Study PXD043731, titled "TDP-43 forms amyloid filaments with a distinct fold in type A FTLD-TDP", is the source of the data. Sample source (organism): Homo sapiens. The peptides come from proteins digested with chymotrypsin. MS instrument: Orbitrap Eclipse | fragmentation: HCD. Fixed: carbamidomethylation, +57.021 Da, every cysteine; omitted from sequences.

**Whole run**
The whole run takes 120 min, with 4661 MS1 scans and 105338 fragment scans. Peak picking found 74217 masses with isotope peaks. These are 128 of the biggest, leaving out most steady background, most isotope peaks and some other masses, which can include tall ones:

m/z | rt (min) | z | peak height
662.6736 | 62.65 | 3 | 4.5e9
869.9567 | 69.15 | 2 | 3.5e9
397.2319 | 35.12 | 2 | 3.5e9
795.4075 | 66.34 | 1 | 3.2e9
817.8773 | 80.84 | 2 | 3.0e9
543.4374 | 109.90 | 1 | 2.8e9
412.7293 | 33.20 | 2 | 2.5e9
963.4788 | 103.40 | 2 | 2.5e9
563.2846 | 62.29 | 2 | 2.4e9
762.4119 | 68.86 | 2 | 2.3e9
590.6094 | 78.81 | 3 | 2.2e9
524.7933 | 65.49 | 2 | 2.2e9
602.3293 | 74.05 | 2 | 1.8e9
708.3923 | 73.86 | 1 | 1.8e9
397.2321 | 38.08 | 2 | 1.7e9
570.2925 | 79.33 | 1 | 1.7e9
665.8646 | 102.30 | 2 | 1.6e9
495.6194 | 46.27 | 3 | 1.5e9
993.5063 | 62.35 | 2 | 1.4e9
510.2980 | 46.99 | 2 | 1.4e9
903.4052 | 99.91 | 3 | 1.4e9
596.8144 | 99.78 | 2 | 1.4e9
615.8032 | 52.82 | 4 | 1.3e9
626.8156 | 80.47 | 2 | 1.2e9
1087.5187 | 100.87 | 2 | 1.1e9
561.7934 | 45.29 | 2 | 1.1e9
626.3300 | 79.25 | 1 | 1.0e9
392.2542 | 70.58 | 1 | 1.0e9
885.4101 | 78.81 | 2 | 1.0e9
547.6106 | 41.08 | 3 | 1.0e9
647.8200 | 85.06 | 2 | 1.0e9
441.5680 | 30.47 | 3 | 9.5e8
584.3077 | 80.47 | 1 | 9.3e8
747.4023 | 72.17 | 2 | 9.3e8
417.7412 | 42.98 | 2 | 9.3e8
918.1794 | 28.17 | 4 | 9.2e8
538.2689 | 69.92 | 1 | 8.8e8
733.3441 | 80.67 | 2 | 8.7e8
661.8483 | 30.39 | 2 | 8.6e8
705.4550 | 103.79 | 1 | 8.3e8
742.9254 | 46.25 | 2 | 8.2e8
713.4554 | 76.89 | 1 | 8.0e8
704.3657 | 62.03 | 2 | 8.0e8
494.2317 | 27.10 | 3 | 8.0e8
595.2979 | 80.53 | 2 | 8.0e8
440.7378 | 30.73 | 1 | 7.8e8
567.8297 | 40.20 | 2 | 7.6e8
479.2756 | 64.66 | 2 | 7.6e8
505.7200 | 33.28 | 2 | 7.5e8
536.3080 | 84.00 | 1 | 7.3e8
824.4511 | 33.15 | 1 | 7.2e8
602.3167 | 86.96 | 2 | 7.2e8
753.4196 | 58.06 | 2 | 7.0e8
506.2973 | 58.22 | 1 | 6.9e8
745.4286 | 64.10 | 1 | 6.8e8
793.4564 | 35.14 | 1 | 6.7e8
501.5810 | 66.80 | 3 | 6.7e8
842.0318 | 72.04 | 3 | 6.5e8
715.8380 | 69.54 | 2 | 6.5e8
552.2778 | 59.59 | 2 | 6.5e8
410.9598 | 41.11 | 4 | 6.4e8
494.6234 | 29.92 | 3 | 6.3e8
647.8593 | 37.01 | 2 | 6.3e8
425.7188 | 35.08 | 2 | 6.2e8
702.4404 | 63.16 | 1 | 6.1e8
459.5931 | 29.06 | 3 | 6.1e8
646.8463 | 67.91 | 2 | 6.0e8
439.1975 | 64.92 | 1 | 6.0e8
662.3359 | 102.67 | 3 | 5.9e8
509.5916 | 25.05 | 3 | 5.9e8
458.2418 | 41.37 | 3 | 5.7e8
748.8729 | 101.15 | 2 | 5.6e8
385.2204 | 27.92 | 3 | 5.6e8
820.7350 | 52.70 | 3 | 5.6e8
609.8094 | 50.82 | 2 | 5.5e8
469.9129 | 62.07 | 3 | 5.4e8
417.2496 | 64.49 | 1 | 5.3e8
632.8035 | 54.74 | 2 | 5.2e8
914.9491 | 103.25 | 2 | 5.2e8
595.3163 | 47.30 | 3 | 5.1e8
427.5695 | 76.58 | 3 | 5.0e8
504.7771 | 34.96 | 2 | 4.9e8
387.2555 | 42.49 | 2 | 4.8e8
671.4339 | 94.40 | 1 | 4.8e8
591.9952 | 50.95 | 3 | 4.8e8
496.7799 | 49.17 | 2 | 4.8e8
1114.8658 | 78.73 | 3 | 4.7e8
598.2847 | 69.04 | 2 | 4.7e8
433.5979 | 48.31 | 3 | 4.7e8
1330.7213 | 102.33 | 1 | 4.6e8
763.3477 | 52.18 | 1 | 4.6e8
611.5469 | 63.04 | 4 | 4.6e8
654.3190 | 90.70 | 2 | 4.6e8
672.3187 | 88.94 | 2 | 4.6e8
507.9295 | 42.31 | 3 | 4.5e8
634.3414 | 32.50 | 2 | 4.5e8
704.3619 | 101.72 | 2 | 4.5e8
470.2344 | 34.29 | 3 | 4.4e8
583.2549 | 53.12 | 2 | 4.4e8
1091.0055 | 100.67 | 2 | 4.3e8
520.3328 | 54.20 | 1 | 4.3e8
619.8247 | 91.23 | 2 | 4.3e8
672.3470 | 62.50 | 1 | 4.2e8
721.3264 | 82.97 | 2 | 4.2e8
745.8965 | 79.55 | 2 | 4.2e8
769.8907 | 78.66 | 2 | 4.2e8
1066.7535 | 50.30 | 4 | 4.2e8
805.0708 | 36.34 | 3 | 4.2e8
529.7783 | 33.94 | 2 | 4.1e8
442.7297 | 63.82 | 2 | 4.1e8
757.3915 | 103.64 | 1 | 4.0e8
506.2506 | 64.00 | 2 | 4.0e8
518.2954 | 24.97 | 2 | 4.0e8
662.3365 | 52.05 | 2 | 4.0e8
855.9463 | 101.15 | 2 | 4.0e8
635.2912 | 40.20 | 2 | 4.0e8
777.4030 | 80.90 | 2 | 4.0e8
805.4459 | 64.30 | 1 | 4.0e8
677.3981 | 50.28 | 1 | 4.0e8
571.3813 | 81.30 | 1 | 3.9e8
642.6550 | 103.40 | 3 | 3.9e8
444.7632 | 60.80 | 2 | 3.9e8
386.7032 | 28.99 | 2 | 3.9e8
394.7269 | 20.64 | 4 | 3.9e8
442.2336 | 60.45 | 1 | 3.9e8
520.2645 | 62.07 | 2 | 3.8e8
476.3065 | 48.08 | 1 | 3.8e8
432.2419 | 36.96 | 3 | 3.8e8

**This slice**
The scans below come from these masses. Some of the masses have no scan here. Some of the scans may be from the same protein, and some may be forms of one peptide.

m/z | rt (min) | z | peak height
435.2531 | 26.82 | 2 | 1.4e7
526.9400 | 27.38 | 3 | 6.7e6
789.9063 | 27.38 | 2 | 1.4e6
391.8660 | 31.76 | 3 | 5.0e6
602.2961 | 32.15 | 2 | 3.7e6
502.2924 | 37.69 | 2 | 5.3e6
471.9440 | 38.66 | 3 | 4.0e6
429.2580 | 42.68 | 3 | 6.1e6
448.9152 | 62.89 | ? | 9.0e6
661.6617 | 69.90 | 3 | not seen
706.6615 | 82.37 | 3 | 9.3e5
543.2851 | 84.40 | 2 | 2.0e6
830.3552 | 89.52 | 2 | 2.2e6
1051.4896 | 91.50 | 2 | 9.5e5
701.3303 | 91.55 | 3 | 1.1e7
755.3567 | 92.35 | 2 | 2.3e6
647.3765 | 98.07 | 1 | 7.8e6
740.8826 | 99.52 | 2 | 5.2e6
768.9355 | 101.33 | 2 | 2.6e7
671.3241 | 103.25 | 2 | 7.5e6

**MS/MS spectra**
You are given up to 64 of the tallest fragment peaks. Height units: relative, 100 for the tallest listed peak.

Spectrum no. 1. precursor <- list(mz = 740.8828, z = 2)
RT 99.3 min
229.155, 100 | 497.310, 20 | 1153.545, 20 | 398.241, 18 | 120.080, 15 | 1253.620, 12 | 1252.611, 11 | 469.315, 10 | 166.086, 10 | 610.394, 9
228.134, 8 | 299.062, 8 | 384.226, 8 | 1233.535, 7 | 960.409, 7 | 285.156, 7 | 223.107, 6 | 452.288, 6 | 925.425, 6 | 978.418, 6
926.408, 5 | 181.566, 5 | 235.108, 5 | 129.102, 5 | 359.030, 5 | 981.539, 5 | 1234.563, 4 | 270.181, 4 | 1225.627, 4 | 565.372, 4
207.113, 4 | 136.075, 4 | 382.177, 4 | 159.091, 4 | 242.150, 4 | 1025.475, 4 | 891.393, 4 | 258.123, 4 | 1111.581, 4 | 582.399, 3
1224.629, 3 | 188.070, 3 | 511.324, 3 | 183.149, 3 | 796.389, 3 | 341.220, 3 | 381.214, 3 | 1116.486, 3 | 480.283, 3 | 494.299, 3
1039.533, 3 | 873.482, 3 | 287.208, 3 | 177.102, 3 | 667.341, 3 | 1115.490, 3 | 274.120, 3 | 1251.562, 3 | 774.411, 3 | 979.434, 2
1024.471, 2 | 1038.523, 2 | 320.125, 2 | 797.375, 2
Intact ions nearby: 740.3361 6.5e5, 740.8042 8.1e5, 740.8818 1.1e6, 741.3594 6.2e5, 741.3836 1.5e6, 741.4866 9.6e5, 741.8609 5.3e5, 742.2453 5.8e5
First choice: KVFYEEELDVPL
Match probability: 0.99
From: Cytoplasmic dynein 1 heavy chain 1 (DYNC1H1, Q14204)
Peak annotations:
229.155, 100 y2 | 497.310, 20 ? | 1153.545, 20 b9 | 398.241, 18 ? | 120.080, 15 F immonium | 1253.620, 12 b10 isotope | 1252.611, 11 b10 | 469.315, 10 ? | 166.086, 10 ? | 610.394, 9 ?
228.134, 8 ? | 299.062, 8 ? | 384.226, 8 ? | 1233.535, 7 ? | 960.409, 7 ? | 285.156, 7 ? | 223.107, 6 ? | 452.288, 6 ? | 925.425, 6 b7 | 978.418, 6 ?
926.408, 5 ? | 181.566, 5 ? | 235.108, 5 ? | 129.102, 5 ? | 359.030, 5 ? | 981.539, 5 ? | 1234.563, 4 ? | 270.181, 4 ? | 1225.627, 4 ? | 565.372, 4 ?
207.113, 4 ? | 136.075, 4 Y immonium | 382.177, 4 ? | 159.091, 4 ? | 242.150, 4 ? | 1025.475, 4 ? | 891.393, 4 ? | 258.123, 4 ? | 1111.581, 4 ? | 582.399, 3 ?
1224.629, 3 ? | 188.070, 3 ? | 511.324, 3 ? | 183.149, 3 ? | 796.389, 3 b6 | 341.220, 3 ? | 381.214, 3 ? | 1116.486, 3 ? | 480.283, 3 ? | 494.299, 3 ?
1039.533, 3 b8 isotope | 873.482, 3 ? | 287.208, 3 ? | 177.102, 3 ? | 667.341, 3 b5 | 1115.490, 3 ? | 274.120, 3 ? | 1251.562, 3 ? | 774.411, 3 ? | 979.434, 2 ?
1024.471, 2 ? | 1038.523, 2 b8 | 320.125, 2 ? | 797.375, 2 ?

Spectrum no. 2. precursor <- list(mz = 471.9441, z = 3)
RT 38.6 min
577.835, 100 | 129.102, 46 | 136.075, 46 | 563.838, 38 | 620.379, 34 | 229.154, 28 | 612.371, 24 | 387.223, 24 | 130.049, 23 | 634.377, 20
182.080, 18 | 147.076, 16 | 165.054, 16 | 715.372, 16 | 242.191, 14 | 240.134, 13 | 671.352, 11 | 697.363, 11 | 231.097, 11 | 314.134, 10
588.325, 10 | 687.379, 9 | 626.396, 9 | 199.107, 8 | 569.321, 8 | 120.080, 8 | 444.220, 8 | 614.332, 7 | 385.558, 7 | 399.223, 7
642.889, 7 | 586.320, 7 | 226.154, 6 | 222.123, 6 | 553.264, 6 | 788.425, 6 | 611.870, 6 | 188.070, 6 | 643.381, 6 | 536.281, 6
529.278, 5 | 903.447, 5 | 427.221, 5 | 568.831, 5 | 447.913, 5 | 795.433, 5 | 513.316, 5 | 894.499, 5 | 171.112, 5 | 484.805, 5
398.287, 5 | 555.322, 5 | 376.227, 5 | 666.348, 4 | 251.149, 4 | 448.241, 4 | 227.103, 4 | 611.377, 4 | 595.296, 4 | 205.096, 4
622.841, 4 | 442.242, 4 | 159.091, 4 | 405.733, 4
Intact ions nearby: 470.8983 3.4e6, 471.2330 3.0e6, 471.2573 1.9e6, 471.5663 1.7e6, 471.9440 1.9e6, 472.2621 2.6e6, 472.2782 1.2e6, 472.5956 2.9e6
First choice: RKIIDSVRGELQ
Match probability: 0.99
From: Cytoplasmic dynein 1 heavy chain 1 (DYNC1H1, Q14204)
Peak annotations:
577.835, 100 b10^2+ | 129.102, 46 ? | 136.075, 46 ? | 563.838, 38 ? | 620.379, 34 ? | 229.154, 28 ? | 612.371, 24 ? | 387.223, 24 ? | 130.049, 23 y1-NH3 | 634.377, 20 b11^2+
182.080, 18 ? | 147.076, 16 y1 | 165.054, 16 ? | 715.372, 16 ? | 242.191, 14 ? | 240.134, 13 ? | 671.352, 11 ? | 697.363, 11 ? | 231.097, 11 ? | 314.134, 10 ?
588.325, 10 ? | 687.379, 9 ? | 626.396, 9 b5 | 199.107, 8 ? | 569.321, 8 b10-NH3^2+ | 120.080, 8 ? | 444.220, 8 ? | 614.332, 7 ? | 385.558, 7 ? | 399.223, 7 ?
642.889, 7 ? | 586.320, 7 ? | 226.154, 6 ? | 222.123, 6 ? | 553.264, 6 ? | 788.425, 6 y7 | 611.870, 6 ? | 188.070, 6 ? | 643.381, 6 ? | 536.281, 6 ?
529.278, 5 ? | 903.447, 5 y8 | 427.221, 5 ? | 568.831, 5 b10-H2O^2+ | 447.913, 5 ? | 795.433, 5 ? | 513.316, 5 b9^2+ | 894.499, 5 ? | 171.112, 5 ? | 484.805, 5 b8^2+
398.287, 5 b3 | 555.322, 5 ? | 376.227, 5 ? | 666.348, 4 ? | 251.149, 4 ? | 448.241, 4 ? | 227.103, 4 ? | 611.377, 4 ? | 595.296, 4 ? | 205.096, 4 ?
622.841, 4 ? | 442.242, 4 VRGE internal | 159.091, 4 ? | 405.733, 4 ?

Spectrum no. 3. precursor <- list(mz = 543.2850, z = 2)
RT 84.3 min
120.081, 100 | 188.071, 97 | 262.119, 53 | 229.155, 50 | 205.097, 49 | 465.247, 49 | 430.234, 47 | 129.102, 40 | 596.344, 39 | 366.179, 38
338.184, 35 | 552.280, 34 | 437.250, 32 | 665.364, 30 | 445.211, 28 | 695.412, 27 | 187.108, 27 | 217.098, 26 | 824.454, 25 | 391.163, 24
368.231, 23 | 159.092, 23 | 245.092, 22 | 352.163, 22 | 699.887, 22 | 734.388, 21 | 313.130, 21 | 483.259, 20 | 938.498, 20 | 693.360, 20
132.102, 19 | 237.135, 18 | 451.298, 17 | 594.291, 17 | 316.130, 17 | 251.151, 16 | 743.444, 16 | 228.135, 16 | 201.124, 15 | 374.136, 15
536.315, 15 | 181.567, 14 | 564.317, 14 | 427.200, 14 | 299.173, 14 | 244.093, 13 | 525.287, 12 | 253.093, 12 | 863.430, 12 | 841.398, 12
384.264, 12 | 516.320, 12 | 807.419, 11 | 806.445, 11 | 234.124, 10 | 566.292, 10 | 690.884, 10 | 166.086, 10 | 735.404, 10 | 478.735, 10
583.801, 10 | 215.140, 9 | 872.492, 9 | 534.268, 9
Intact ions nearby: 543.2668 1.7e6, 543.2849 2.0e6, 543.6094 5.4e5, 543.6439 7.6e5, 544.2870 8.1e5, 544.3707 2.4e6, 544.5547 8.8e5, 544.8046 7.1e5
First choice: FNEVLDHVL
Match probability: 0.99
From: Cytoplasmic dynein 1 heavy chain 1 (DYNC1H1, Q14204)
Peak annotations:
120.081, 100 F immonium | 188.071, 97 ? | 262.119, 53 b2 | 229.155, 50 ? | 205.097, 49 ? | 465.247, 49 y4-H2O | 430.234, 47 ? | 129.102, 40 ? | 596.344, 39 y5 | 366.179, 38 LDH internal
338.184, 35 ? | 552.280, 34 ? | 437.250, 32 ? | 665.364, 30 ? | 445.211, 28 ? | 695.412, 27 y6 | 187.108, 27 ? | 217.098, 26 ? | 824.454, 25 y7 | 391.163, 24 b3
368.231, 23 y3 | 159.092, 23 ? | 245.092, 22 b2-NH3 | 352.163, 22 DHV internal | 699.887, 22 ? | 734.388, 21 ? | 313.130, 21 ? | 483.259, 20 y4 | 938.498, 20 y8 | 693.360, 20 ?
132.102, 19 y1 | 237.135, 18 ? | 451.298, 17 ? | 594.291, 17 ? | 316.130, 17 ? | 251.151, 16 ? | 743.444, 16 ? | 228.135, 16 ? | 201.124, 15 ? | 374.136, 15 b3-NH3
536.315, 15 ? | 181.567, 14 ? | 564.317, 14 ? | 427.200, 14 ? | 299.173, 14 ? | 244.093, 13 ? | 525.287, 12 ? | 253.093, 12 ? | 863.430, 12 ? | 841.398, 12 ?
384.264, 12 ? | 516.320, 12 ? | 807.419, 11 ? | 806.445, 11 y7-H2O | 234.124, 10 a2 | 566.292, 10 ? | 690.884, 10 ? | 166.086, 10 ? | 735.404, 10 ? | 478.735, 10 ?
583.801, 10 ? | 215.140, 9 ? | 872.492, 9 ? | 534.268, 9 ?

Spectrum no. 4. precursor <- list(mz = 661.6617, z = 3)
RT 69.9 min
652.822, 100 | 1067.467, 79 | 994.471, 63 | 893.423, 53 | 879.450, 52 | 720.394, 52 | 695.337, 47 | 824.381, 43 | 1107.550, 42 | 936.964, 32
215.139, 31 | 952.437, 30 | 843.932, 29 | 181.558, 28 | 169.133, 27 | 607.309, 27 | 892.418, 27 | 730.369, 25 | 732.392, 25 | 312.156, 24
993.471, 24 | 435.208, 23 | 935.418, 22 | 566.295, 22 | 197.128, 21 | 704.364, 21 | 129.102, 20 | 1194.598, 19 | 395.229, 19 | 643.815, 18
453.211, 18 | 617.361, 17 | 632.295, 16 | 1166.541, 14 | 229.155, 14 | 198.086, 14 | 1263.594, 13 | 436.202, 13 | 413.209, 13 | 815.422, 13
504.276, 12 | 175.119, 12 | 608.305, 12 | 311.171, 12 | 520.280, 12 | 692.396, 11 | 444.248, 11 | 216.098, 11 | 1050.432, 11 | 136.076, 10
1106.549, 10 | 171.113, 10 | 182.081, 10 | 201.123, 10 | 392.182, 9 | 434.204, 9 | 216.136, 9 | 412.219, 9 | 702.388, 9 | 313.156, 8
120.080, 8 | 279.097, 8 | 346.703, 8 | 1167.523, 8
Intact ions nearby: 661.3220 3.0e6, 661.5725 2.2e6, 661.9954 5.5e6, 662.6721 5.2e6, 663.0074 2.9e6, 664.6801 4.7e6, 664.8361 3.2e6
First choice: LSKDYIPVDQEELRDY
Match probability: 0.99
From: Cytoplasmic dynein 1 heavy chain 1 (DYNC1H1, Q14204)
Peak annotations:
652.822, 100 ? | 1067.467, 79 y8 | 994.471, 63 ? | 893.423, 53 ? | 879.450, 52 ? | 720.394, 52 b6 | 695.337, 47 y5 | 824.381, 43 y6 | 1107.550, 42 ? | 936.964, 32 ?
215.139, 31 ? | 952.437, 30 y7 | 843.932, 29 b14^2+ | 181.558, 28 ? | 169.133, 27 ? | 607.309, 27 b5 | 892.418, 27 ? | 730.369, 25 ? | 732.392, 25 ? | 312.156, 24 PVD internal
993.471, 24 ? | 435.208, 23 ? | 935.418, 22 y7-NH3 | 566.295, 22 y4 | 197.128, 21 ? | 704.364, 21 ? | 129.102, 20 ? | 1194.598, 19 ? | 395.229, 19 ? | 643.815, 18 ?
453.211, 18 y3 | 617.361, 17 ? | 632.295, 16 y10^2+ | 1166.541, 14 y9 | 229.155, 14 ? | 198.086, 14 ? | 1263.594, 13 y10 | 436.202, 13 ? | 413.209, 13 ? | 815.422, 13 ?
504.276, 12 ? | 175.119, 12 ? | 608.305, 12 ? | 311.171, 12 ? | 520.280, 12 KDYI internal | 692.396, 11 a6 | 444.248, 11 b4 | 216.098, 11 ? | 1050.432, 11 y8-NH3 | 136.076, 10 Y immonium
1106.549, 10 ? | 171.113, 10 ? | 182.081, 10 y1 | 201.123, 10 b2 | 392.182, 9 DYI internal | 434.204, 9 ? | 216.136, 9 ? | 412.219, 9 ? | 702.388, 9 b6-H2O | 313.156, 8 ?
120.080, 8 ? | 279.097, 8 y2-H2O | 346.703, 8 ? | 1167.523, 8 ?

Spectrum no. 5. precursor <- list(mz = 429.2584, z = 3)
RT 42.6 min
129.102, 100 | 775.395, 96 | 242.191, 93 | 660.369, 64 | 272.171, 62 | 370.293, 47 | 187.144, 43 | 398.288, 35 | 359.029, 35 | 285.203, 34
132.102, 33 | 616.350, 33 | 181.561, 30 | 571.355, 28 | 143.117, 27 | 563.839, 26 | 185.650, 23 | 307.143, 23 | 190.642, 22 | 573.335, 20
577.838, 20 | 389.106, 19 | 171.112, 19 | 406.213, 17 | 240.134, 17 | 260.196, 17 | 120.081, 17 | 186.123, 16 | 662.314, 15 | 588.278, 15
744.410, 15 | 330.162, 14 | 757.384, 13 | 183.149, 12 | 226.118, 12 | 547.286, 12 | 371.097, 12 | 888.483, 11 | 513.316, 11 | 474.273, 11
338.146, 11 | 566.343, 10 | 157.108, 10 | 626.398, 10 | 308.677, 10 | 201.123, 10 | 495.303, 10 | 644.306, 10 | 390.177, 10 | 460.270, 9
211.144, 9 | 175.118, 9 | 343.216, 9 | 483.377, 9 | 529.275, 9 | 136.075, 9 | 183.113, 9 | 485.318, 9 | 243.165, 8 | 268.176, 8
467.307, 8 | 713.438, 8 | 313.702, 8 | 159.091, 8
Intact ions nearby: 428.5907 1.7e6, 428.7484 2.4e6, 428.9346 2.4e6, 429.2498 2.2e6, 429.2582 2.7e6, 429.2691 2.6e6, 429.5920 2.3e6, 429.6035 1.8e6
Against scan 2, the neutral mass is about 128.06 Da lighter. Shared peaks include scan 2's b3, b5, b9^2+ and b10^2+. Moved by the same mass: that scan's y7 to 660.37 (y6 here), y8 to 775.40 (y7 here).
First choice: RKIIDSVRGEL
Match probability: 0.99
From: Cytoplasmic dynein 1 heavy chain 1 (DYNC1H1, Q14204)
Peak annotations:
129.102, 100 ? | 775.395, 96 y7 | 242.191, 93 ? | 660.369, 64 y6 | 272.171, 62 ? | 370.293, 47 a3 | 187.144, 43 ? | 398.288, 35 b3 | 359.029, 35 ? | 285.203, 34 b2
132.102, 33 y1 | 616.350, 33 ? | 181.561, 30 ? | 571.355, 28 ? | 143.117, 27 ? | 563.839, 26 ? | 185.650, 23 ? | 307.143, 23 ? | 190.642, 22 b3-H2O^2+ | 573.335, 20 y5
577.838, 20 b10^2+ | 389.106, 19 ? | 171.112, 19 ? | 406.213, 17 ? | 240.134, 17 ? | 260.196, 17 ? | 120.081, 17 ? | 186.123, 16 ? | 662.314, 15 ? | 588.278, 15 ?
744.410, 15 ? | 330.162, 14 ? | 757.384, 13 y7-H2O | 183.149, 12 ? | 226.118, 12 ? | 547.286, 12 ? | 371.097, 12 ? | 888.483, 11 y8 | 513.316, 11 b9^2+ | 474.273, 11 y4
338.146, 11 ? | 566.343, 10 ? | 157.108, 10 ? | 626.398, 10 b5 | 308.677, 10 ? | 201.123, 10 ? | 495.303, 10 ? | 644.306, 10 ? | 390.177, 10 ? | 460.270, 9 ?
211.144, 9 ? | 175.118, 9 ? | 343.216, 9 ? | 483.377, 9 ? | 529.275, 9 ? | 136.075, 9 ? | 183.113, 9 ? | 485.318, 9 ? | 243.165, 8 ? | 268.176, 8 b2-NH3
467.307, 8 ? | 713.438, 8 b6 | 313.702, 8 b5^2+ | 159.091, 8 ?

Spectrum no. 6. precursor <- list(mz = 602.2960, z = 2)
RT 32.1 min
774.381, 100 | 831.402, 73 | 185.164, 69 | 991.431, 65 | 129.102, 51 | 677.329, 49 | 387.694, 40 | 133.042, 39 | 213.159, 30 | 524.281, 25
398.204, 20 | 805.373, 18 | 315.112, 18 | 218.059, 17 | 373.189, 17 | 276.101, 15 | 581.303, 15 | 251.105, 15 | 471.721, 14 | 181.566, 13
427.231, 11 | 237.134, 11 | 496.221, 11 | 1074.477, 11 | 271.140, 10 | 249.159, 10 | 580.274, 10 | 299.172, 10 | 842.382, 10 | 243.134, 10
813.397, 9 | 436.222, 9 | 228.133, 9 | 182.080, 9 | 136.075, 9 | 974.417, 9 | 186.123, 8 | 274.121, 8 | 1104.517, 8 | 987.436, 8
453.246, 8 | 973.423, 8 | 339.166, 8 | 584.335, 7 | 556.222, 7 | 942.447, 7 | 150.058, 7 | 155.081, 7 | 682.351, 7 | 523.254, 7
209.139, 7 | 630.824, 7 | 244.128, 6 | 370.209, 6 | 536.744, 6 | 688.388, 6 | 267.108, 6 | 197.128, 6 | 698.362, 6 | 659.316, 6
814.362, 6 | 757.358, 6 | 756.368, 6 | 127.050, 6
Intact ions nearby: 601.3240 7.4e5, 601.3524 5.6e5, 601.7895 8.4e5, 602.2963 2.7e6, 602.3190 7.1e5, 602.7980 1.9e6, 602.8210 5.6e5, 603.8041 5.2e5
First choice: VLCGPPGSGKTM
Match probability: 0.99
From: Cytoplasmic dynein 1 heavy chain 1 (DYNC1H1, Q14204)
Peak annotations:
774.381, 100 y8 | 831.402, 73 y9 | 185.164, 69 a2 | 991.431, 65 y10 | 129.102, 51 ? | 677.329, 49 y7 | 387.694, 40 y8^2+ | 133.042, 39 C(cam) immonium | 213.159, 30 b2 | 524.281, 25 PPGSGK internal
398.204, 20 ? | 805.373, 18 ? | 315.112, 18 CGP internal | 218.059, 17 CG internal | 373.189, 17 b3 | 276.101, 15 ? | 581.303, 15 ? | 251.105, 15 y2 | 471.721, 14 ? | 181.566, 13 ?
427.231, 11 PGSGK internal | 237.134, 11 ? | 496.221, 11 y10^2+ | 1074.477, 11 ? | 271.140, 10 ? | 249.159, 10 ? | 580.274, 10 y6 | 299.172, 10 ? | 842.382, 10 ? | 243.134, 10 ?
813.397, 9 y9-H2O | 436.222, 9 y4 | 228.133, 9 ? | 182.080, 9 ? | 136.075, 9 ? | 974.417, 9 ? | 186.123, 8 GK internal | 274.121, 8 LC internal | 1104.517, 8 y11 | 987.436, 8 ?
453.246, 8 ? | 973.423, 8 y10-H2O | 339.166, 8 y7^2+ | 584.335, 7 ? | 556.222, 7 ? | 942.447, 7 ? | 150.058, 7 y1 | 155.081, 7 GP internal | 682.351, 7 ? | 523.254, 7 y5
209.139, 7 ? | 630.824, 7 ? | 244.128, 6 ? | 370.209, 6 ? | 536.744, 6 ? | 688.388, 6 ? | 267.108, 6 ? | 197.128, 6 ? | 698.362, 6 ? | 659.316, 6 y7-H2O
814.362, 6 ? | 757.358, 6 y8-NH3 | 756.368, 6 y8-H2O | 127.050, 6 ?

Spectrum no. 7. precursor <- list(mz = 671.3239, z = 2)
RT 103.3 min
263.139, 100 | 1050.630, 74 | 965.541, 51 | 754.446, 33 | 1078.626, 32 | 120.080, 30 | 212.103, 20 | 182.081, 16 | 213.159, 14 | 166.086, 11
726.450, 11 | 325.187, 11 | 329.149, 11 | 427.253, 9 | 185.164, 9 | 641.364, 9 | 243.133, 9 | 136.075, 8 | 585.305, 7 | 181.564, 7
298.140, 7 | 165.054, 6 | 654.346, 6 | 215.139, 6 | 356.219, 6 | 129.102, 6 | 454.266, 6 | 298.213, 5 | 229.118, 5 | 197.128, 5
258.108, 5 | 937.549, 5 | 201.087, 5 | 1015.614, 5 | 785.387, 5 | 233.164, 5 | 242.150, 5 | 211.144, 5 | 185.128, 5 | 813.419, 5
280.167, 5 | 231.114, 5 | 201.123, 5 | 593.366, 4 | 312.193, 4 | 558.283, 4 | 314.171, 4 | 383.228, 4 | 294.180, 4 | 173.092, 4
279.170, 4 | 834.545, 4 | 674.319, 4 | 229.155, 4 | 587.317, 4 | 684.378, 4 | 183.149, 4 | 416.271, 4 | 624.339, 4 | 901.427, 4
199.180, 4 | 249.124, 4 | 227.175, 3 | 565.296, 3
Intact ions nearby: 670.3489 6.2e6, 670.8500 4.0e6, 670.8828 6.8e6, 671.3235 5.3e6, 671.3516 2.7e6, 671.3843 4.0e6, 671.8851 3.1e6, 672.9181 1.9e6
First choice: AEPLTAAMVEFY
Match probability: 0.90
From: Cytoplasmic dynein 1 heavy chain 1 (DYNC1H1, Q14204)
Peak annotations:
263.139, 100 ? | 1050.630, 74 ? | 965.541, 51 ? | 754.446, 33 ? | 1078.626, 32 ? | 120.080, 30 F immonium | 212.103, 20 ? | 182.081, 16 y1 | 213.159, 14 ? | 166.086, 11 ?
726.450, 11 ? | 325.187, 11 ? | 329.149, 11 y2 | 427.253, 9 ? | 185.164, 9 ? | 641.364, 9 ? | 243.133, 9 ? | 136.075, 8 Y immonium | 585.305, 7 ? | 181.564, 7 ?
298.140, 7 b3 | 165.054, 6 ? | 654.346, 6 b7 | 215.139, 6 ? | 356.219, 6 ? | 129.102, 6 ? | 454.266, 6 ? | 298.213, 5 ? | 229.118, 5 ? | 197.128, 5 ?
258.108, 5 ? | 937.549, 5 ? | 201.087, 5 b2 | 1015.614, 5 ? | 785.387, 5 b8 | 233.164, 5 ? | 242.150, 5 ? | 211.144, 5 ? | 185.128, 5 ? | 813.419, 5 ?
280.167, 5 ? | 231.114, 5 ? | 201.123, 5 ? | 593.366, 4 ? | 312.193, 4 ? | 558.283, 4 ? | 314.171, 4 ? | 383.228, 4 ? | 294.180, 4 ? | 173.092, 4 a2
279.170, 4 ? | 834.545, 4 ? | 674.319, 4 ? | 229.155, 4 ? | 587.317, 4 ? | 684.378, 4 ? | 183.149, 4 ? | 416.271, 4 ? | 624.339, 4 ? | 901.427, 4 ?
199.180, 4 ? | 249.124, 4 ? | 227.175, 3 ? | 565.296, 3 b6-H2O

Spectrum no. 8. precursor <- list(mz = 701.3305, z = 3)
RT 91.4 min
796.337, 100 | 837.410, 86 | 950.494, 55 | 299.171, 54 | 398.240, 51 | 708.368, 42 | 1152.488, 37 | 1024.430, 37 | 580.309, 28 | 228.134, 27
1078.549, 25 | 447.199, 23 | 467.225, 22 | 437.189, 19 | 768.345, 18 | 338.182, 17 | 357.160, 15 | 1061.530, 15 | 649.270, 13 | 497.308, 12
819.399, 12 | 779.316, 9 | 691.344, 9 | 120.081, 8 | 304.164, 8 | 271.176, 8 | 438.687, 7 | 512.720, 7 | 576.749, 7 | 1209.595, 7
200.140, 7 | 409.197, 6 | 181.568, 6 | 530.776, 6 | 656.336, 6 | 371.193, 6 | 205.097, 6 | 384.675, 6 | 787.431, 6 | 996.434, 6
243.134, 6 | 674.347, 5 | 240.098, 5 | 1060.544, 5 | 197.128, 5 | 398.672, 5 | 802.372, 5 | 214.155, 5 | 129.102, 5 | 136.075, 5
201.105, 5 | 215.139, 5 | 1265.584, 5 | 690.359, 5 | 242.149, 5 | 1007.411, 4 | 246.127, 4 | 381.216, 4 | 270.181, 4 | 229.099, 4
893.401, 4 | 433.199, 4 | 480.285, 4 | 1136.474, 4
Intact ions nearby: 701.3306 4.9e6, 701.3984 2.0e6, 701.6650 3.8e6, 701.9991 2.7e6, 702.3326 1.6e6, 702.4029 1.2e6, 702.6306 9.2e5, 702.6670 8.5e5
First choice: NANHPDFPMQIEQLERY
Match probability: 0.99
From: Cytoplasmic dynein 1 heavy chain 1 (DYNC1H1, Q14204)
Peak annotations:
796.337, 100 b7 | 837.410, 86 y6 | 950.494, 55 y7 | 299.171, 54 ? | 398.240, 51 ? | 708.368, 42 y5 | 1152.488, 37 b10 | 1024.430, 37 b9 | 580.309, 28 y4 | 228.134, 27 ?
1078.549, 25 y8 | 447.199, 23 b8^2+ | 467.225, 22 y3 | 437.189, 19 b4 | 768.345, 18 a7 | 338.182, 17 y2 | 357.160, 15 PMQ internal | 1061.530, 15 y8-NH3 | 649.270, 13 b6 | 497.308, 12 ?
819.399, 12 y6-H2O | 779.316, 9 b7-NH3 | 691.344, 9 y5-NH3 | 120.081, 8 F immonium | 304.164, 8 ? | 271.176, 8 ? | 438.687, 7 b8-NH3^2+ | 512.720, 7 b9^2+ | 576.749, 7 b10^2+ | 1209.595, 7 y9
200.140, 7 ? | 409.197, 6 a4 | 181.568, 6 ? | 530.776, 6 y8-H2O^2+ | 656.336, 6 ? | 371.193, 6 QIE internal | 205.097, 6 ? | 384.675, 6 ? | 787.431, 6 ? | 996.434, 6 a9
243.134, 6 IE internal | 674.347, 5 ? | 240.098, 5 ? | 1060.544, 5 y8-H2O | 197.128, 5 ? | 398.672, 5 b7^2+ | 802.372, 5 ? | 214.155, 5 QI-CO internal | 129.102, 5 ? | 136.075, 5 Y immonium
201.105, 5 PM-CO internal | 215.139, 5 IE-CO internal | 1265.584, 5 b11 | 690.359, 5 y5-H2O | 242.149, 5 QI internal | 1007.411, 4 b9-NH3 | 246.127, 4 ? | 381.216, 4 ? | 270.181, 4 ? | 229.099, 4 PM internal
893.401, 4 ? | 433.199, 4 ? | 480.285, 4 ? | 1136.474, 4 ?

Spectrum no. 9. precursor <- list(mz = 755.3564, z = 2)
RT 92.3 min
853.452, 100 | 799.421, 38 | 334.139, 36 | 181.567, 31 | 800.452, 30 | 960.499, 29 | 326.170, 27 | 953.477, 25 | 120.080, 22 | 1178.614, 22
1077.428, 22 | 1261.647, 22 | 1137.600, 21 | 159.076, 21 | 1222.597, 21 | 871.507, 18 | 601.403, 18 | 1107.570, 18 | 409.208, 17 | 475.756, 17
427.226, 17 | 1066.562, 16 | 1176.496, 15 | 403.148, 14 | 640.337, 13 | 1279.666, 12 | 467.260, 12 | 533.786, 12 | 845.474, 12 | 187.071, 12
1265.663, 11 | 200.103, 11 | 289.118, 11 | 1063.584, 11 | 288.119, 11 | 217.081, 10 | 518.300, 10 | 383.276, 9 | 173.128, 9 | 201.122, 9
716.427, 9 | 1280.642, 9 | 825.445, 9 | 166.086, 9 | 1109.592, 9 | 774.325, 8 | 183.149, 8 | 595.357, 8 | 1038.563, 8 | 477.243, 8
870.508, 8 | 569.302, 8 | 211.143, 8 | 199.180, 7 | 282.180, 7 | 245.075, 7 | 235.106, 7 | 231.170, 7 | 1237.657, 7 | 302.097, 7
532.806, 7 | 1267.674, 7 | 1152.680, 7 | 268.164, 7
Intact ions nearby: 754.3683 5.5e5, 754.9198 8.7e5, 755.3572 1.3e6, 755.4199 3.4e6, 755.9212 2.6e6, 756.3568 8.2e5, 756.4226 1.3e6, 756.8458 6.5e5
First choice: TGEDFDEDLRTVL
Match probability: 0.99
From: Cytoplasmic dynein 1 heavy chain 1 (DYNC1H1, Q14204)
Peak annotations:
853.452, 100 ? | 799.421, 38 ? | 334.139, 36 ? | 181.567, 31 ? | 800.452, 30 ? | 960.499, 29 y8 | 326.170, 27 ? | 953.477, 25 ? | 120.080, 22 F immonium | 1178.614, 22 ?
1077.428, 22 ? | 1261.647, 22 ? | 1137.600, 21 ? | 159.076, 21 b2 | 1222.597, 21 y10 | 871.507, 18 ? | 601.403, 18 y5 | 1107.570, 18 y9 | 409.208, 17 ? | 475.756, 17 ?
427.226, 17 ? | 1066.562, 16 ? | 1176.496, 15 ? | 403.148, 14 b4 | 640.337, 13 ? | 1279.666, 12 ? | 467.260, 12 ? | 533.786, 12 ? | 845.474, 12 y7 | 187.071, 12 ?
1265.663, 11 ? | 200.103, 11 ? | 289.118, 11 ? | 1063.584, 11 ? | 288.119, 11 b3 | 217.081, 10 ? | 518.300, 10 ? | 383.276, 9 ? | 173.128, 9 ? | 201.122, 9 ?
716.427, 9 y6 | 1280.642, 9 ? | 825.445, 9 ? | 166.086, 9 ? | 1109.592, 9 ? | 774.325, 8 ? | 183.149, 8 ? | 595.357, 8 ? | 1038.563, 8 ? | 477.243, 8 ?
870.508, 8 ? | 569.302, 8 ? | 211.143, 8 ? | 199.180, 7 ? | 282.180, 7 ? | 245.075, 7 ? | 235.106, 7 ? | 231.170, 7 y2 | 1237.657, 7 ? | 302.097, 7 ?
532.806, 7 ? | 1267.674, 7 ? | 1152.680, 7 ? | 268.164, 7 ?
Apparently also in the isolation window: IIRPDSGNPLDTVL (2+, m/z 755.42): b3 383.28, b5 595.36, b8 853.45, b10 1063.58, b11 1178.61, b12 1279.67

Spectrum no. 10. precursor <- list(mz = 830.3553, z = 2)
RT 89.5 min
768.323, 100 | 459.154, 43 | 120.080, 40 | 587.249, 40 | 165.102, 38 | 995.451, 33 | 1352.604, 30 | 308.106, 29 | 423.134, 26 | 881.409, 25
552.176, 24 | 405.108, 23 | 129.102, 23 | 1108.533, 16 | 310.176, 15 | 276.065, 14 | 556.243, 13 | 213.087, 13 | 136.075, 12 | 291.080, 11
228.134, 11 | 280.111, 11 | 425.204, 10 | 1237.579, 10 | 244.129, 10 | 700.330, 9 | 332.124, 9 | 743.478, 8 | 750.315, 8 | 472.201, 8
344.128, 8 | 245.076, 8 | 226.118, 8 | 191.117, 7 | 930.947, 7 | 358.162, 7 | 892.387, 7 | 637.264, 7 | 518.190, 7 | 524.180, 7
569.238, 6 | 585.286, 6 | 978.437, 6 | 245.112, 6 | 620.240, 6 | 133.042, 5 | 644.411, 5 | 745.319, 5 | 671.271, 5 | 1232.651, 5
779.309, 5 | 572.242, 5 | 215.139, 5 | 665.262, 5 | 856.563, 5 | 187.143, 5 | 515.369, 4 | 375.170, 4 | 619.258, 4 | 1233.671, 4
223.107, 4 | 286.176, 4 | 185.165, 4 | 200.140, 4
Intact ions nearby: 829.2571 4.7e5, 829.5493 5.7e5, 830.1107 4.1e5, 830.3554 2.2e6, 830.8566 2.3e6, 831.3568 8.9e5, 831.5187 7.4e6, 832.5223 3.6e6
First choice: FCDEINLPDMDKY
Match probability: 0.99
From: Cytoplasmic dynein 1 heavy chain 1 (DYNC1H1, Q14204)
Peak annotations:
768.323, 100 y6 | 459.154, 43 PDMD internal | 120.080, 40 F immonium | 587.249, 40 PDMDK internal | 165.102, 38 ? | 995.451, 33 y8 | 1352.604, 30 y11 | 308.106, 29 b2 | 423.134, 26 b3 | 881.409, 25 y7
552.176, 24 b4 | 405.108, 23 CDE internal | 129.102, 23 ? | 1108.533, 16 y9 | 310.176, 15 y2 | 276.065, 14 CD internal | 556.243, 13 y4 | 213.087, 13 PD internal | 136.075, 12 Y immonium | 291.080, 11 ?
228.134, 11 IN internal | 280.111, 11 a2 | 425.204, 10 y3 | 1237.579, 10 y10 | 244.129, 10 DK internal | 700.330, 9 ? | 332.124, 9 ? | 743.478, 8 ? | 750.315, 8 y6-H2O | 472.201, 8 DEIN internal
344.128, 8 PDM internal | 245.076, 8 DE internal | 226.118, 8 ? | 191.117, 7 ? | 930.947, 7 ? | 358.162, 7 DEI internal | 892.387, 7 b7 | 637.264, 7 a5 | 518.190, 7 CDEI internal | 524.180, 7 a4
569.238, 6 ? | 585.286, 6 ? | 978.437, 6 ? | 245.112, 6 ? | 620.240, 6 ? | 133.042, 5 C(cam) immonium | 644.411, 5 ? | 745.319, 5 ? | 671.271, 5 y5 | 1232.651, 5 ?
779.309, 5 b6 | 572.242, 5 ? | 215.139, 5 ? | 665.262, 5 b5 | 856.563, 5 ? | 187.143, 5 ? | 515.369, 4 ? | 375.170, 4 MDK internal | 619.258, 4 ? | 1233.671, 4 ?
223.107, 4 ? | 286.176, 4 ? | 185.165, 4 ? | 200.140, 4 IN-CO internal

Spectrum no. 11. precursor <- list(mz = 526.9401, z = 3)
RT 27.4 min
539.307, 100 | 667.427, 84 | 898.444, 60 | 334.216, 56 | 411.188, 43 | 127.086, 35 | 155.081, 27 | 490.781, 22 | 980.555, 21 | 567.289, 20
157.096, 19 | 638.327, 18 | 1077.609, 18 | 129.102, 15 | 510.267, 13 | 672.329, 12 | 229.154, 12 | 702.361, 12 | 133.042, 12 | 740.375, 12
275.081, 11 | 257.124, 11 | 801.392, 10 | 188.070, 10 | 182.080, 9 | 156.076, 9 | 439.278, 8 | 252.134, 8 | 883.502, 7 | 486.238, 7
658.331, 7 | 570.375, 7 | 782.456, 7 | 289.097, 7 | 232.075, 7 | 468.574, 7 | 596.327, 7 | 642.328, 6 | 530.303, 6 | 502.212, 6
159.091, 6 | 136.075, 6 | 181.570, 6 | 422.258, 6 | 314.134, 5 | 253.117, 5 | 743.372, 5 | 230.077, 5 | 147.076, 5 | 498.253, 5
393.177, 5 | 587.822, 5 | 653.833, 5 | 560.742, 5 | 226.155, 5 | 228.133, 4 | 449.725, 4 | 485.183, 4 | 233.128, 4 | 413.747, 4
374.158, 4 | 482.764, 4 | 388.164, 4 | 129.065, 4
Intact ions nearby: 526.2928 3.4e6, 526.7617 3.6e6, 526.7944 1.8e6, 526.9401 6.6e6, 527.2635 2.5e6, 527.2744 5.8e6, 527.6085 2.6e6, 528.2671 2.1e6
First choice: VGACNPPTDPGRKPL
Match probability: 0.99
From: Cytoplasmic dynein 1 heavy chain 1 (DYNC1H1, Q14204)
Peak annotations:
539.307, 100 y10^2+ | 667.427, 84 y6 | 898.444, 60 ? | 334.216, 56 y6^2+ | 411.188, 43 PPTD internal | 127.086, 35 PG-CO internal | 155.081, 27 PG internal | 490.781, 22 y9^2+ | 980.555, 21 y9 | 567.289, 20 ?
157.096, 19 b2 | 638.327, 18 ? | 1077.609, 18 y10 | 129.102, 15 a2 | 510.267, 13 ? | 672.329, 12 ? | 229.154, 12 y2 | 702.361, 12 ? | 133.042, 12 C(cam) immonium | 740.375, 12 y14^2+
275.081, 11 CN internal | 257.124, 11 ? | 801.392, 10 ? | 188.070, 10 ? | 182.080, 9 ? | 156.076, 9 ? | 439.278, 8 PGRK internal | 252.134, 8 ? | 883.502, 7 y8 | 486.238, 7 ?
658.331, 7 ? | 570.375, 7 y5 | 782.456, 7 y7 | 289.097, 7 GAC internal | 232.075, 7 AC internal | 468.574, 7 ? | 596.327, 7 y11^2+ | 642.328, 6 ? | 530.303, 6 y10-H2O^2+ | 502.212, 6 b5
159.091, 6 ? | 136.075, 6 ? | 181.570, 6 ? | 422.258, 6 ? | 314.134, 5 PTD internal | 253.117, 5 ? | 743.372, 5 ? | 230.077, 5 ? | 147.076, 5 ? | 498.253, 5 ?
393.177, 5 ? | 587.822, 5 y11-NH3^2+ | 653.833, 5 ? | 560.742, 5 ? | 226.155, 5 KP internal | 228.133, 4 b3 | 449.725, 4 ? | 485.183, 4 b5-NH3 | 233.128, 4 ? | 413.747, 4 ?
374.158, 4 ? | 482.764, 4 ? | 388.164, 4 b4 | 129.065, 4 GA internal

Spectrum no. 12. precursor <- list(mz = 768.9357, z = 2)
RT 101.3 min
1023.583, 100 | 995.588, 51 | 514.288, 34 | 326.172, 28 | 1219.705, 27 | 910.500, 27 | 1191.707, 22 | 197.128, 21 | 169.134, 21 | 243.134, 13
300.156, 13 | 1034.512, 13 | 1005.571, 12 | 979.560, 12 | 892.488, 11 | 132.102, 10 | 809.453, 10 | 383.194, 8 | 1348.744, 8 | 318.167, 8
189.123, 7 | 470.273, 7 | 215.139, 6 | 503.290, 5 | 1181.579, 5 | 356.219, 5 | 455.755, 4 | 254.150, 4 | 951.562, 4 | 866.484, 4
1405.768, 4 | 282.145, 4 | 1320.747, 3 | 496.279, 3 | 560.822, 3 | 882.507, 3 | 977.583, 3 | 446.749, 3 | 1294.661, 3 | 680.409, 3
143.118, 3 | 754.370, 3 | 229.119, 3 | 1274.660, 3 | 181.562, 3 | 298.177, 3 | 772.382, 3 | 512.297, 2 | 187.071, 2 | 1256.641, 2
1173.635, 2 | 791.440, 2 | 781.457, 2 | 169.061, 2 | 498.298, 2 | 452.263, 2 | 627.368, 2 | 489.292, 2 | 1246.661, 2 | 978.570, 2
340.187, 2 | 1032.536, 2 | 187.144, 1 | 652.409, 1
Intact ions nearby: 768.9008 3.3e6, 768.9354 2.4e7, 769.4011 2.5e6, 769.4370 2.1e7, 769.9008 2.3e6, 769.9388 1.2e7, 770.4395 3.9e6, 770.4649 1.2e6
First choice: EALRPLETLPVEGL
Match probability: 0.99
From: Cytoplasmic dynein 1 heavy chain 1 (DYNC1H1, Q14204)
Peak annotations:
1023.583, 100 b9 | 995.588, 51 a9 | 514.288, 34 y5 | 326.172, 28 PVE internal | 1219.705, 27 b11 | 910.500, 27 b8 | 1191.707, 22 a11 | 197.128, 21 PV internal | 169.134, 21 PV-CO internal | 243.134, 13 LE internal
300.156, 13 y3-H2O | 1034.512, 13 ? | 1005.571, 12 b9-H2O | 979.560, 12 ? | 892.488, 11 b8-H2O | 132.102, 10 y1 | 809.453, 10 b7 | 383.194, 8 PVEG internal | 1348.744, 8 b12 | 318.167, 8 y3
189.123, 7 y2 | 470.273, 7 b4 | 215.139, 6 TL internal | 503.290, 5 b9-H2O^2+ | 1181.579, 5 ? | 356.219, 5 ? | 455.755, 4 b8^2+ | 254.150, 4 ? | 951.562, 4 ? | 866.484, 4 ?
1405.768, 4 b13 | 282.145, 4 ? | 1320.747, 3 a12 | 496.279, 3 y5-H2O | 560.822, 3 b10^2+ | 882.507, 3 a8 | 977.583, 3 ? | 446.749, 3 b8-H2O^2+ | 1294.661, 3 ? | 680.409, 3 b6
143.118, 3 ? | 754.370, 3 ? | 229.119, 3 VE internal | 1274.660, 3 ? | 181.562, 3 ? | 298.177, 3 ? | 772.382, 3 ? | 512.297, 2 b9^2+ | 187.071, 2 EG internal | 1256.641, 2 ?
1173.635, 2 ? | 791.440, 2 b7-H2O | 781.457, 2 a7 | 169.061, 2 EG-H2O internal | 498.298, 2 ? | 452.263, 2 b4-H2O | 627.368, 2 y6 | 489.292, 2 ? | 1246.661, 2 ? | 978.570, 2 ?
340.187, 2 PLE internal | 1032.536, 2 ? | 187.144, 1 TL-CO internal | 652.409, 1 ?

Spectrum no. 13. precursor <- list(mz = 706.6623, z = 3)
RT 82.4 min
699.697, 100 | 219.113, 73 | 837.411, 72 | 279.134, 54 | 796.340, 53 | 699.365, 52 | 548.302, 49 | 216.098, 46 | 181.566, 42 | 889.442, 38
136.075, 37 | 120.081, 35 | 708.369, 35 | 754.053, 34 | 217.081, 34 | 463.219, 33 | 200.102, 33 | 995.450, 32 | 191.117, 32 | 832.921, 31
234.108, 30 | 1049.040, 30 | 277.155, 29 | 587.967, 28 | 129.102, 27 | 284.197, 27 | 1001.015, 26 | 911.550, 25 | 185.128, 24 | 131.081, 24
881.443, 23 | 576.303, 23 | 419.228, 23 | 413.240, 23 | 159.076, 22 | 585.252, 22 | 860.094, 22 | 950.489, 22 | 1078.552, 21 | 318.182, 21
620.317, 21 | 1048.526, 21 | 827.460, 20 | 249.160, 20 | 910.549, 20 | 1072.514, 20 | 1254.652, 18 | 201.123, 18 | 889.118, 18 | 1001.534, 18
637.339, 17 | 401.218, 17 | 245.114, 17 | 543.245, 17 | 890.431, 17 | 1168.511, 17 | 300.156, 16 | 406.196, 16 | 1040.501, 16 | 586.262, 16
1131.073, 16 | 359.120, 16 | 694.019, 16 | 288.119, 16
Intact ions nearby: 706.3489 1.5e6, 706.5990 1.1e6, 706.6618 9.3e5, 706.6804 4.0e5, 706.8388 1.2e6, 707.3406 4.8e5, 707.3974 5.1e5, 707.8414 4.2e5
Compared with scan 8, the neutral mass is about 16.00 Da heavier. Recurring here: that scan's b7, y5, y6, y7 and y8.
First choice: NANHPDFPM(+15.99)QIEQLERY
Match probability: 0.90
From: Cytoplasmic dynein 1 heavy chain 1 (DYNC1H1, Q14204)
Peak annotations:
699.697, 100 ? | 219.113, 73 ? | 837.411, 72 y6 | 279.134, 54 ? | 796.340, 53 b7 | 699.365, 52 ? | 548.302, 49 ? | 216.098, 46 ? | 181.566, 42 ? | 889.442, 38 ?
136.075, 37 Y immonium | 120.081, 35 F immonium | 708.369, 35 y5 | 754.053, 34 ? | 217.081, 34 ? | 463.219, 33 ? | 200.102, 33 ? | 995.450, 32 ? | 191.117, 32 ? | 832.921, 31 ?
234.108, 30 ? | 1049.040, 30 ? | 277.155, 29 ? | 587.967, 28 ? | 129.102, 27 ? | 284.197, 27 ? | 1001.015, 26 ? | 911.550, 25 ? | 185.128, 24 ? | 131.081, 24 ?
881.443, 23 ? | 576.303, 23 ? | 419.228, 23 ? | 413.240, 23 ? | 159.076, 22 ? | 585.252, 22 ? | 860.094, 22 ? | 950.489, 22 y7 | 1078.552, 21 y8 | 318.182, 21 ?
620.317, 21 ? | 1048.526, 21 ? | 827.460, 20 ? | 249.160, 20 ? | 910.549, 20 ? | 1072.514, 20 ? | 1254.652, 18 ? | 201.123, 18 ? | 889.118, 18 ? | 1001.534, 18 ?
637.339, 17 ? | 401.218, 17 ? | 245.114, 17 ? | 543.245, 17 ? | 890.431, 17 ? | 1168.511, 17 ? | 300.156, 16 ? | 406.196, 16 ? | 1040.501, 16 ? | 586.262, 16 ?
1131.073, 16 ? | 359.120, 16 ? | 694.019, 16 ? | 288.119, 16 ?

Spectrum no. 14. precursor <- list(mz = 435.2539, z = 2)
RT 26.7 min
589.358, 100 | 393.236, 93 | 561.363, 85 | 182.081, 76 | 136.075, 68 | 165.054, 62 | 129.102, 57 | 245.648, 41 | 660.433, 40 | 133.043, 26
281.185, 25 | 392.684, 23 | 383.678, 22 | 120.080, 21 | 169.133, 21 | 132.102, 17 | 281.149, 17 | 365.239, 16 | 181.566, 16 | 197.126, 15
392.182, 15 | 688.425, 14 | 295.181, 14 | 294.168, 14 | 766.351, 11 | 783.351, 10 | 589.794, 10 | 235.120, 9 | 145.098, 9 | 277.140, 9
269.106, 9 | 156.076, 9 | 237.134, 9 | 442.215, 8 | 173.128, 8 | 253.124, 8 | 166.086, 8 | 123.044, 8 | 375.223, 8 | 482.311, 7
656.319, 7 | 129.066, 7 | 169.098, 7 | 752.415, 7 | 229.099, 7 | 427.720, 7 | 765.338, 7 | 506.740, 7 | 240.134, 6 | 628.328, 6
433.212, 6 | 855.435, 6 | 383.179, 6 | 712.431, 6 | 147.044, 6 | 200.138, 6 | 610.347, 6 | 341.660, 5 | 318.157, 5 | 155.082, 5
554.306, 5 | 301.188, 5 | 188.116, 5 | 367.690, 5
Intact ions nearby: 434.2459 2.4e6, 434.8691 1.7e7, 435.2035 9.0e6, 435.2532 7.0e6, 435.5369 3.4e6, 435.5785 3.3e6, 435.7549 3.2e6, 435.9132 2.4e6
First choice: RHVPVVY
Match probability: 0.98
From: Cytoplasmic dynein 1 heavy chain 1 (DYNC1H1, Q14204)
Peak annotations:
589.358, 100 b5 | 393.236, 93 b3 | 561.363, 85 a5 | 182.081, 76 y1 | 136.075, 68 Y immonium | 165.054, 62 ? | 129.102, 57 ? | 245.648, 41 b4^2+ | 660.433, 40 a6 | 133.043, 26 ?
281.185, 25 ? | 392.684, 23 ? | 383.678, 22 ? | 120.080, 21 ? | 169.133, 21 VP-CO internal | 132.102, 17 ? | 281.149, 17 y2 | 365.239, 16 a3 | 181.566, 16 ? | 197.126, 15 VP internal
392.182, 15 ? | 688.425, 14 b6 | 295.181, 14 b5^2+ | 294.168, 14 b2 | 766.351, 11 ? | 783.351, 10 ? | 589.794, 10 ? | 235.120, 9 ? | 145.098, 9 ? | 277.140, 9 b2-NH3
269.106, 9 ? | 156.076, 9 ? | 237.134, 9 b4-NH3^2+ | 442.215, 8 ? | 173.128, 8 ? | 253.124, 8 ? | 166.086, 8 ? | 123.044, 8 ? | 375.223, 8 b3-H2O | 482.311, 7 ?
656.319, 7 ? | 129.066, 7 ? | 169.098, 7 ? | 752.415, 7 ? | 229.099, 7 ? | 427.720, 7 ? | 765.338, 7 ? | 506.740, 7 ? | 240.134, 6 ? | 628.328, 6 ?
433.212, 6 ? | 855.435, 6 ? | 383.179, 6 ? | 712.431, 6 ? | 147.044, 6 ? | 200.138, 6 ? | 610.347, 6 ? | 341.660, 5 ? | 318.157, 5 ? | 155.082, 5 ?
554.306, 5 ? | 301.188, 5 ? | 188.116, 5 ? | 367.690, 5 ?

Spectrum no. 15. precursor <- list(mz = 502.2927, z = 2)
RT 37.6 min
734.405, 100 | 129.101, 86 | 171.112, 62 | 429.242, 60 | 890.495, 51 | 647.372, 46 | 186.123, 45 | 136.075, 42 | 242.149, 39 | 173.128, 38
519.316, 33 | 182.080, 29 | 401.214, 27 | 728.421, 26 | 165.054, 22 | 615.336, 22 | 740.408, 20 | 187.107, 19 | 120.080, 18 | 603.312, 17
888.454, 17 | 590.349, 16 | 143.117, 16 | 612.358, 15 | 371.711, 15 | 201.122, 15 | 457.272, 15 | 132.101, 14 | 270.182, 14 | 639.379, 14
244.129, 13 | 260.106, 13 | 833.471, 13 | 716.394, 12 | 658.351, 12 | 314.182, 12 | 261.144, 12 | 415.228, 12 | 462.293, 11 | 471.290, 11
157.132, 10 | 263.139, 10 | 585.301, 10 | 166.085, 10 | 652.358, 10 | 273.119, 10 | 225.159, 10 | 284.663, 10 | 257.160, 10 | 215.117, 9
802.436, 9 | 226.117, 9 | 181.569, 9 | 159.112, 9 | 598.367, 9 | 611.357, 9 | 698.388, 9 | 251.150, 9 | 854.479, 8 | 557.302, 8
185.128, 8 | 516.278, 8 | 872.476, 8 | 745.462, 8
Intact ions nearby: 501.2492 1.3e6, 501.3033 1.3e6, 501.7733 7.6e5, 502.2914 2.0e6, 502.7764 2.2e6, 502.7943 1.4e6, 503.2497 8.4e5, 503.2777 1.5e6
First choice: IGVSGAGKTTL
Match probability: 0.99
From: Cytoplasmic dynein 1 heavy chain 1 (DYNC1H1, Q14204)
Peak annotations:
734.405, 100 y8 | 129.101, 86 ? | 171.112, 62 b2 | 429.242, 60 ? | 890.495, 51 y10 | 647.372, 46 y7 | 186.123, 45 ? | 136.075, 42 ? | 242.149, 39 ? | 173.128, 38 ?
519.316, 33 y5 | 182.080, 29 ? | 401.214, 27 ? | 728.421, 26 ? | 165.054, 22 ? | 615.336, 22 ? | 740.408, 20 ? | 187.107, 19 ? | 120.080, 18 ? | 603.312, 17 ?
888.454, 17 ? | 590.349, 16 y6 | 143.117, 16 a2 | 612.358, 15 ? | 371.711, 15 ? | 201.122, 15 ? | 457.272, 15 ? | 132.101, 14 y1 | 270.182, 14 b3 | 639.379, 14 ?
244.129, 13 GVS internal | 260.106, 13 ? | 833.471, 13 y9 | 716.394, 12 y8-H2O | 658.351, 12 ? | 314.182, 12 GAGK internal | 261.144, 12 ? | 415.228, 12 ? | 462.293, 11 y4 | 471.290, 11 ?
157.132, 10 ? | 263.139, 10 ? | 585.301, 10 ? | 166.085, 10 ? | 652.358, 10 ? | 273.119, 10 SGAG internal | 225.159, 10 ? | 284.663, 10 ? | 257.160, 10 AGK internal | 215.117, 9 ?
802.436, 9 ? | 226.117, 9 GVS-H2O internal | 181.569, 9 ? | 159.112, 9 ? | 598.367, 9 ? | 611.357, 9 ? | 698.388, 9 ? | 251.150, 9 ? | 854.479, 8 b10-H2O | 557.302, 8 ?
185.128, 8 ? | 516.278, 8 ? | 872.476, 8 b10 | 745.462, 8 ?

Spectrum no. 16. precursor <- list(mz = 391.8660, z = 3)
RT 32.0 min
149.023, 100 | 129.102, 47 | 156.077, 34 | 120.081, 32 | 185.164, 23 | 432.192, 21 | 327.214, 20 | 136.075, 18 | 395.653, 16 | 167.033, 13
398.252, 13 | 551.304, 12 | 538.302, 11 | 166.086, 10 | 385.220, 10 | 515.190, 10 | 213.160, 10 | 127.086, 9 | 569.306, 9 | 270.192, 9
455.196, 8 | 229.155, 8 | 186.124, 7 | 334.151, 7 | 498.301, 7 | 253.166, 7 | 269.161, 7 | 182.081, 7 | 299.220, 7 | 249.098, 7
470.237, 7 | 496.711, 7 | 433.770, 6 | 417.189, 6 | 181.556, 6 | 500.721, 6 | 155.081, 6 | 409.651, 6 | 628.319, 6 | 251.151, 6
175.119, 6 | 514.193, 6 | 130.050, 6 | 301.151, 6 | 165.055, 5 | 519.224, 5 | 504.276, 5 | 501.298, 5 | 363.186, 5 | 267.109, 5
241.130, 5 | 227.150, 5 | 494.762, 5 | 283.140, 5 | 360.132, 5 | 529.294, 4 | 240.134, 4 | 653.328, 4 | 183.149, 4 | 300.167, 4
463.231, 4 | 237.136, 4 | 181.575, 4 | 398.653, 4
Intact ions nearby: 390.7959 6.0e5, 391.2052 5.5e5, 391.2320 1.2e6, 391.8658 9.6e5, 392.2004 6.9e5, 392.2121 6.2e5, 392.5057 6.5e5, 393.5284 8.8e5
First choice: IRQMVEHGGF
Match probability: 0.90
From: Cytoplasmic dynein 1 heavy chain 1 (DYNC1H1, Q14204)
Peak annotations:
149.023, 100 ? | 129.102, 47 ? | 156.077, 34 ? | 120.081, 32 F immonium | 185.164, 23 ? | 432.192, 21 ? | 327.214, 20 ? | 136.075, 18 ? | 395.653, 16 ? | 167.033, 13 ?
398.252, 13 b3 | 551.304, 12 ? | 538.302, 11 ? | 166.086, 10 y1 | 385.220, 10 ? | 515.190, 10 ? | 213.160, 10 ? | 127.086, 9 b2-NH3^2+ | 569.306, 9 ? | 270.192, 9 b2
455.196, 8 ? | 229.155, 8 ? | 186.124, 7 ? | 334.151, 7 ? | 498.301, 7 ? | 253.166, 7 b2-NH3 | 269.161, 7 ? | 182.081, 7 ? | 299.220, 7 ? | 249.098, 7 ?
470.237, 7 ? | 496.711, 7 ? | 433.770, 6 ? | 417.189, 6 y4 | 181.556, 6 ? | 500.721, 6 ? | 155.081, 6 ? | 409.651, 6 ? | 628.319, 6 ? | 251.151, 6 ?
175.119, 6 ? | 514.193, 6 ? | 130.050, 6 ? | 301.151, 6 ? | 165.055, 5 ? | 519.224, 5 ? | 504.276, 5 ? | 501.298, 5 a4 | 363.186, 5 ? | 267.109, 5 ?
241.130, 5 ? | 227.150, 5 ? | 494.762, 5 ? | 283.140, 5 ? | 360.132, 5 ? | 529.294, 4 b4 | 240.134, 4 ? | 653.328, 4 ? | 183.149, 4 ? | 300.167, 4 ?
463.231, 4 ? | 237.136, 4 ? | 181.575, 4 ? | 398.653, 4 ?

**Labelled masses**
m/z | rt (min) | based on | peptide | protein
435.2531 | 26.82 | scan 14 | RHVPVVY | DYNC1H1
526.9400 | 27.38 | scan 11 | VGACNPPTDPGRKPL | DYNC1H1
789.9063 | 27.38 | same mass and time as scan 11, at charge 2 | VGACNPPTDPGRKPL | DYNC1H1
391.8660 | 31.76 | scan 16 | IRQMVEHGGF | DYNC1H1
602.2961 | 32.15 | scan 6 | VLCGPPGSGKTM | DYNC1H1
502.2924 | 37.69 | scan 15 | IGVSGAGKTTL | DYNC1H1
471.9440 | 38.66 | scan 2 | RKIIDSVRGELQ | DYNC1H1
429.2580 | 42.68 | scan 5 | RKIIDSVRGEL | DYNC1H1
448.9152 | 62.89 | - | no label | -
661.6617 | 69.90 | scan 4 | LSKDYIPVDQEELRDY | DYNC1H1
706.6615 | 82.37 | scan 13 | NANHPDFPM(+15.99)QIEQLERY | DYNC1H1
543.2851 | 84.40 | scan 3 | FNEVLDHVL | DYNC1H1
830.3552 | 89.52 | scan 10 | FCDEINLPDMDKY | DYNC1H1
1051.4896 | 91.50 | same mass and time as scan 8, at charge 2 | NANHPDFPMQIEQLERY | DYNC1H1
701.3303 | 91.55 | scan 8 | NANHPDFPMQIEQLERY | DYNC1H1
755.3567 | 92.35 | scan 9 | TGEDFDEDLRTVL | DYNC1H1
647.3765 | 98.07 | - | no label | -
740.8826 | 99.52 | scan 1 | KVFYEEELDVPL | DYNC1H1
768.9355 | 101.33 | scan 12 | EALRPLETLPVEGL | DYNC1H1
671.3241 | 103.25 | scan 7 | AEPLTAAMVEFY | DYNC1H1

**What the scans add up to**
- Scans 1, 2, 3, 4, 5, 6, 7, 8, 9, 10, 11, 12, 13, 14, 15 and 16: 15 peptides of Cytoplasmic dynein 1 heavy chain 1 (DYNC1H1, Q14204). These scans cover residues 2285-2296, 2473-2489, 2592-2603, 2662-2674, 2683-2692, 2709-2723, 2729-2735, 2766-2777, 2808-2821, 2877-2892, 2898-2909, 2912-2920, 2936-2946 and 2968-2980 of its 4646 residues.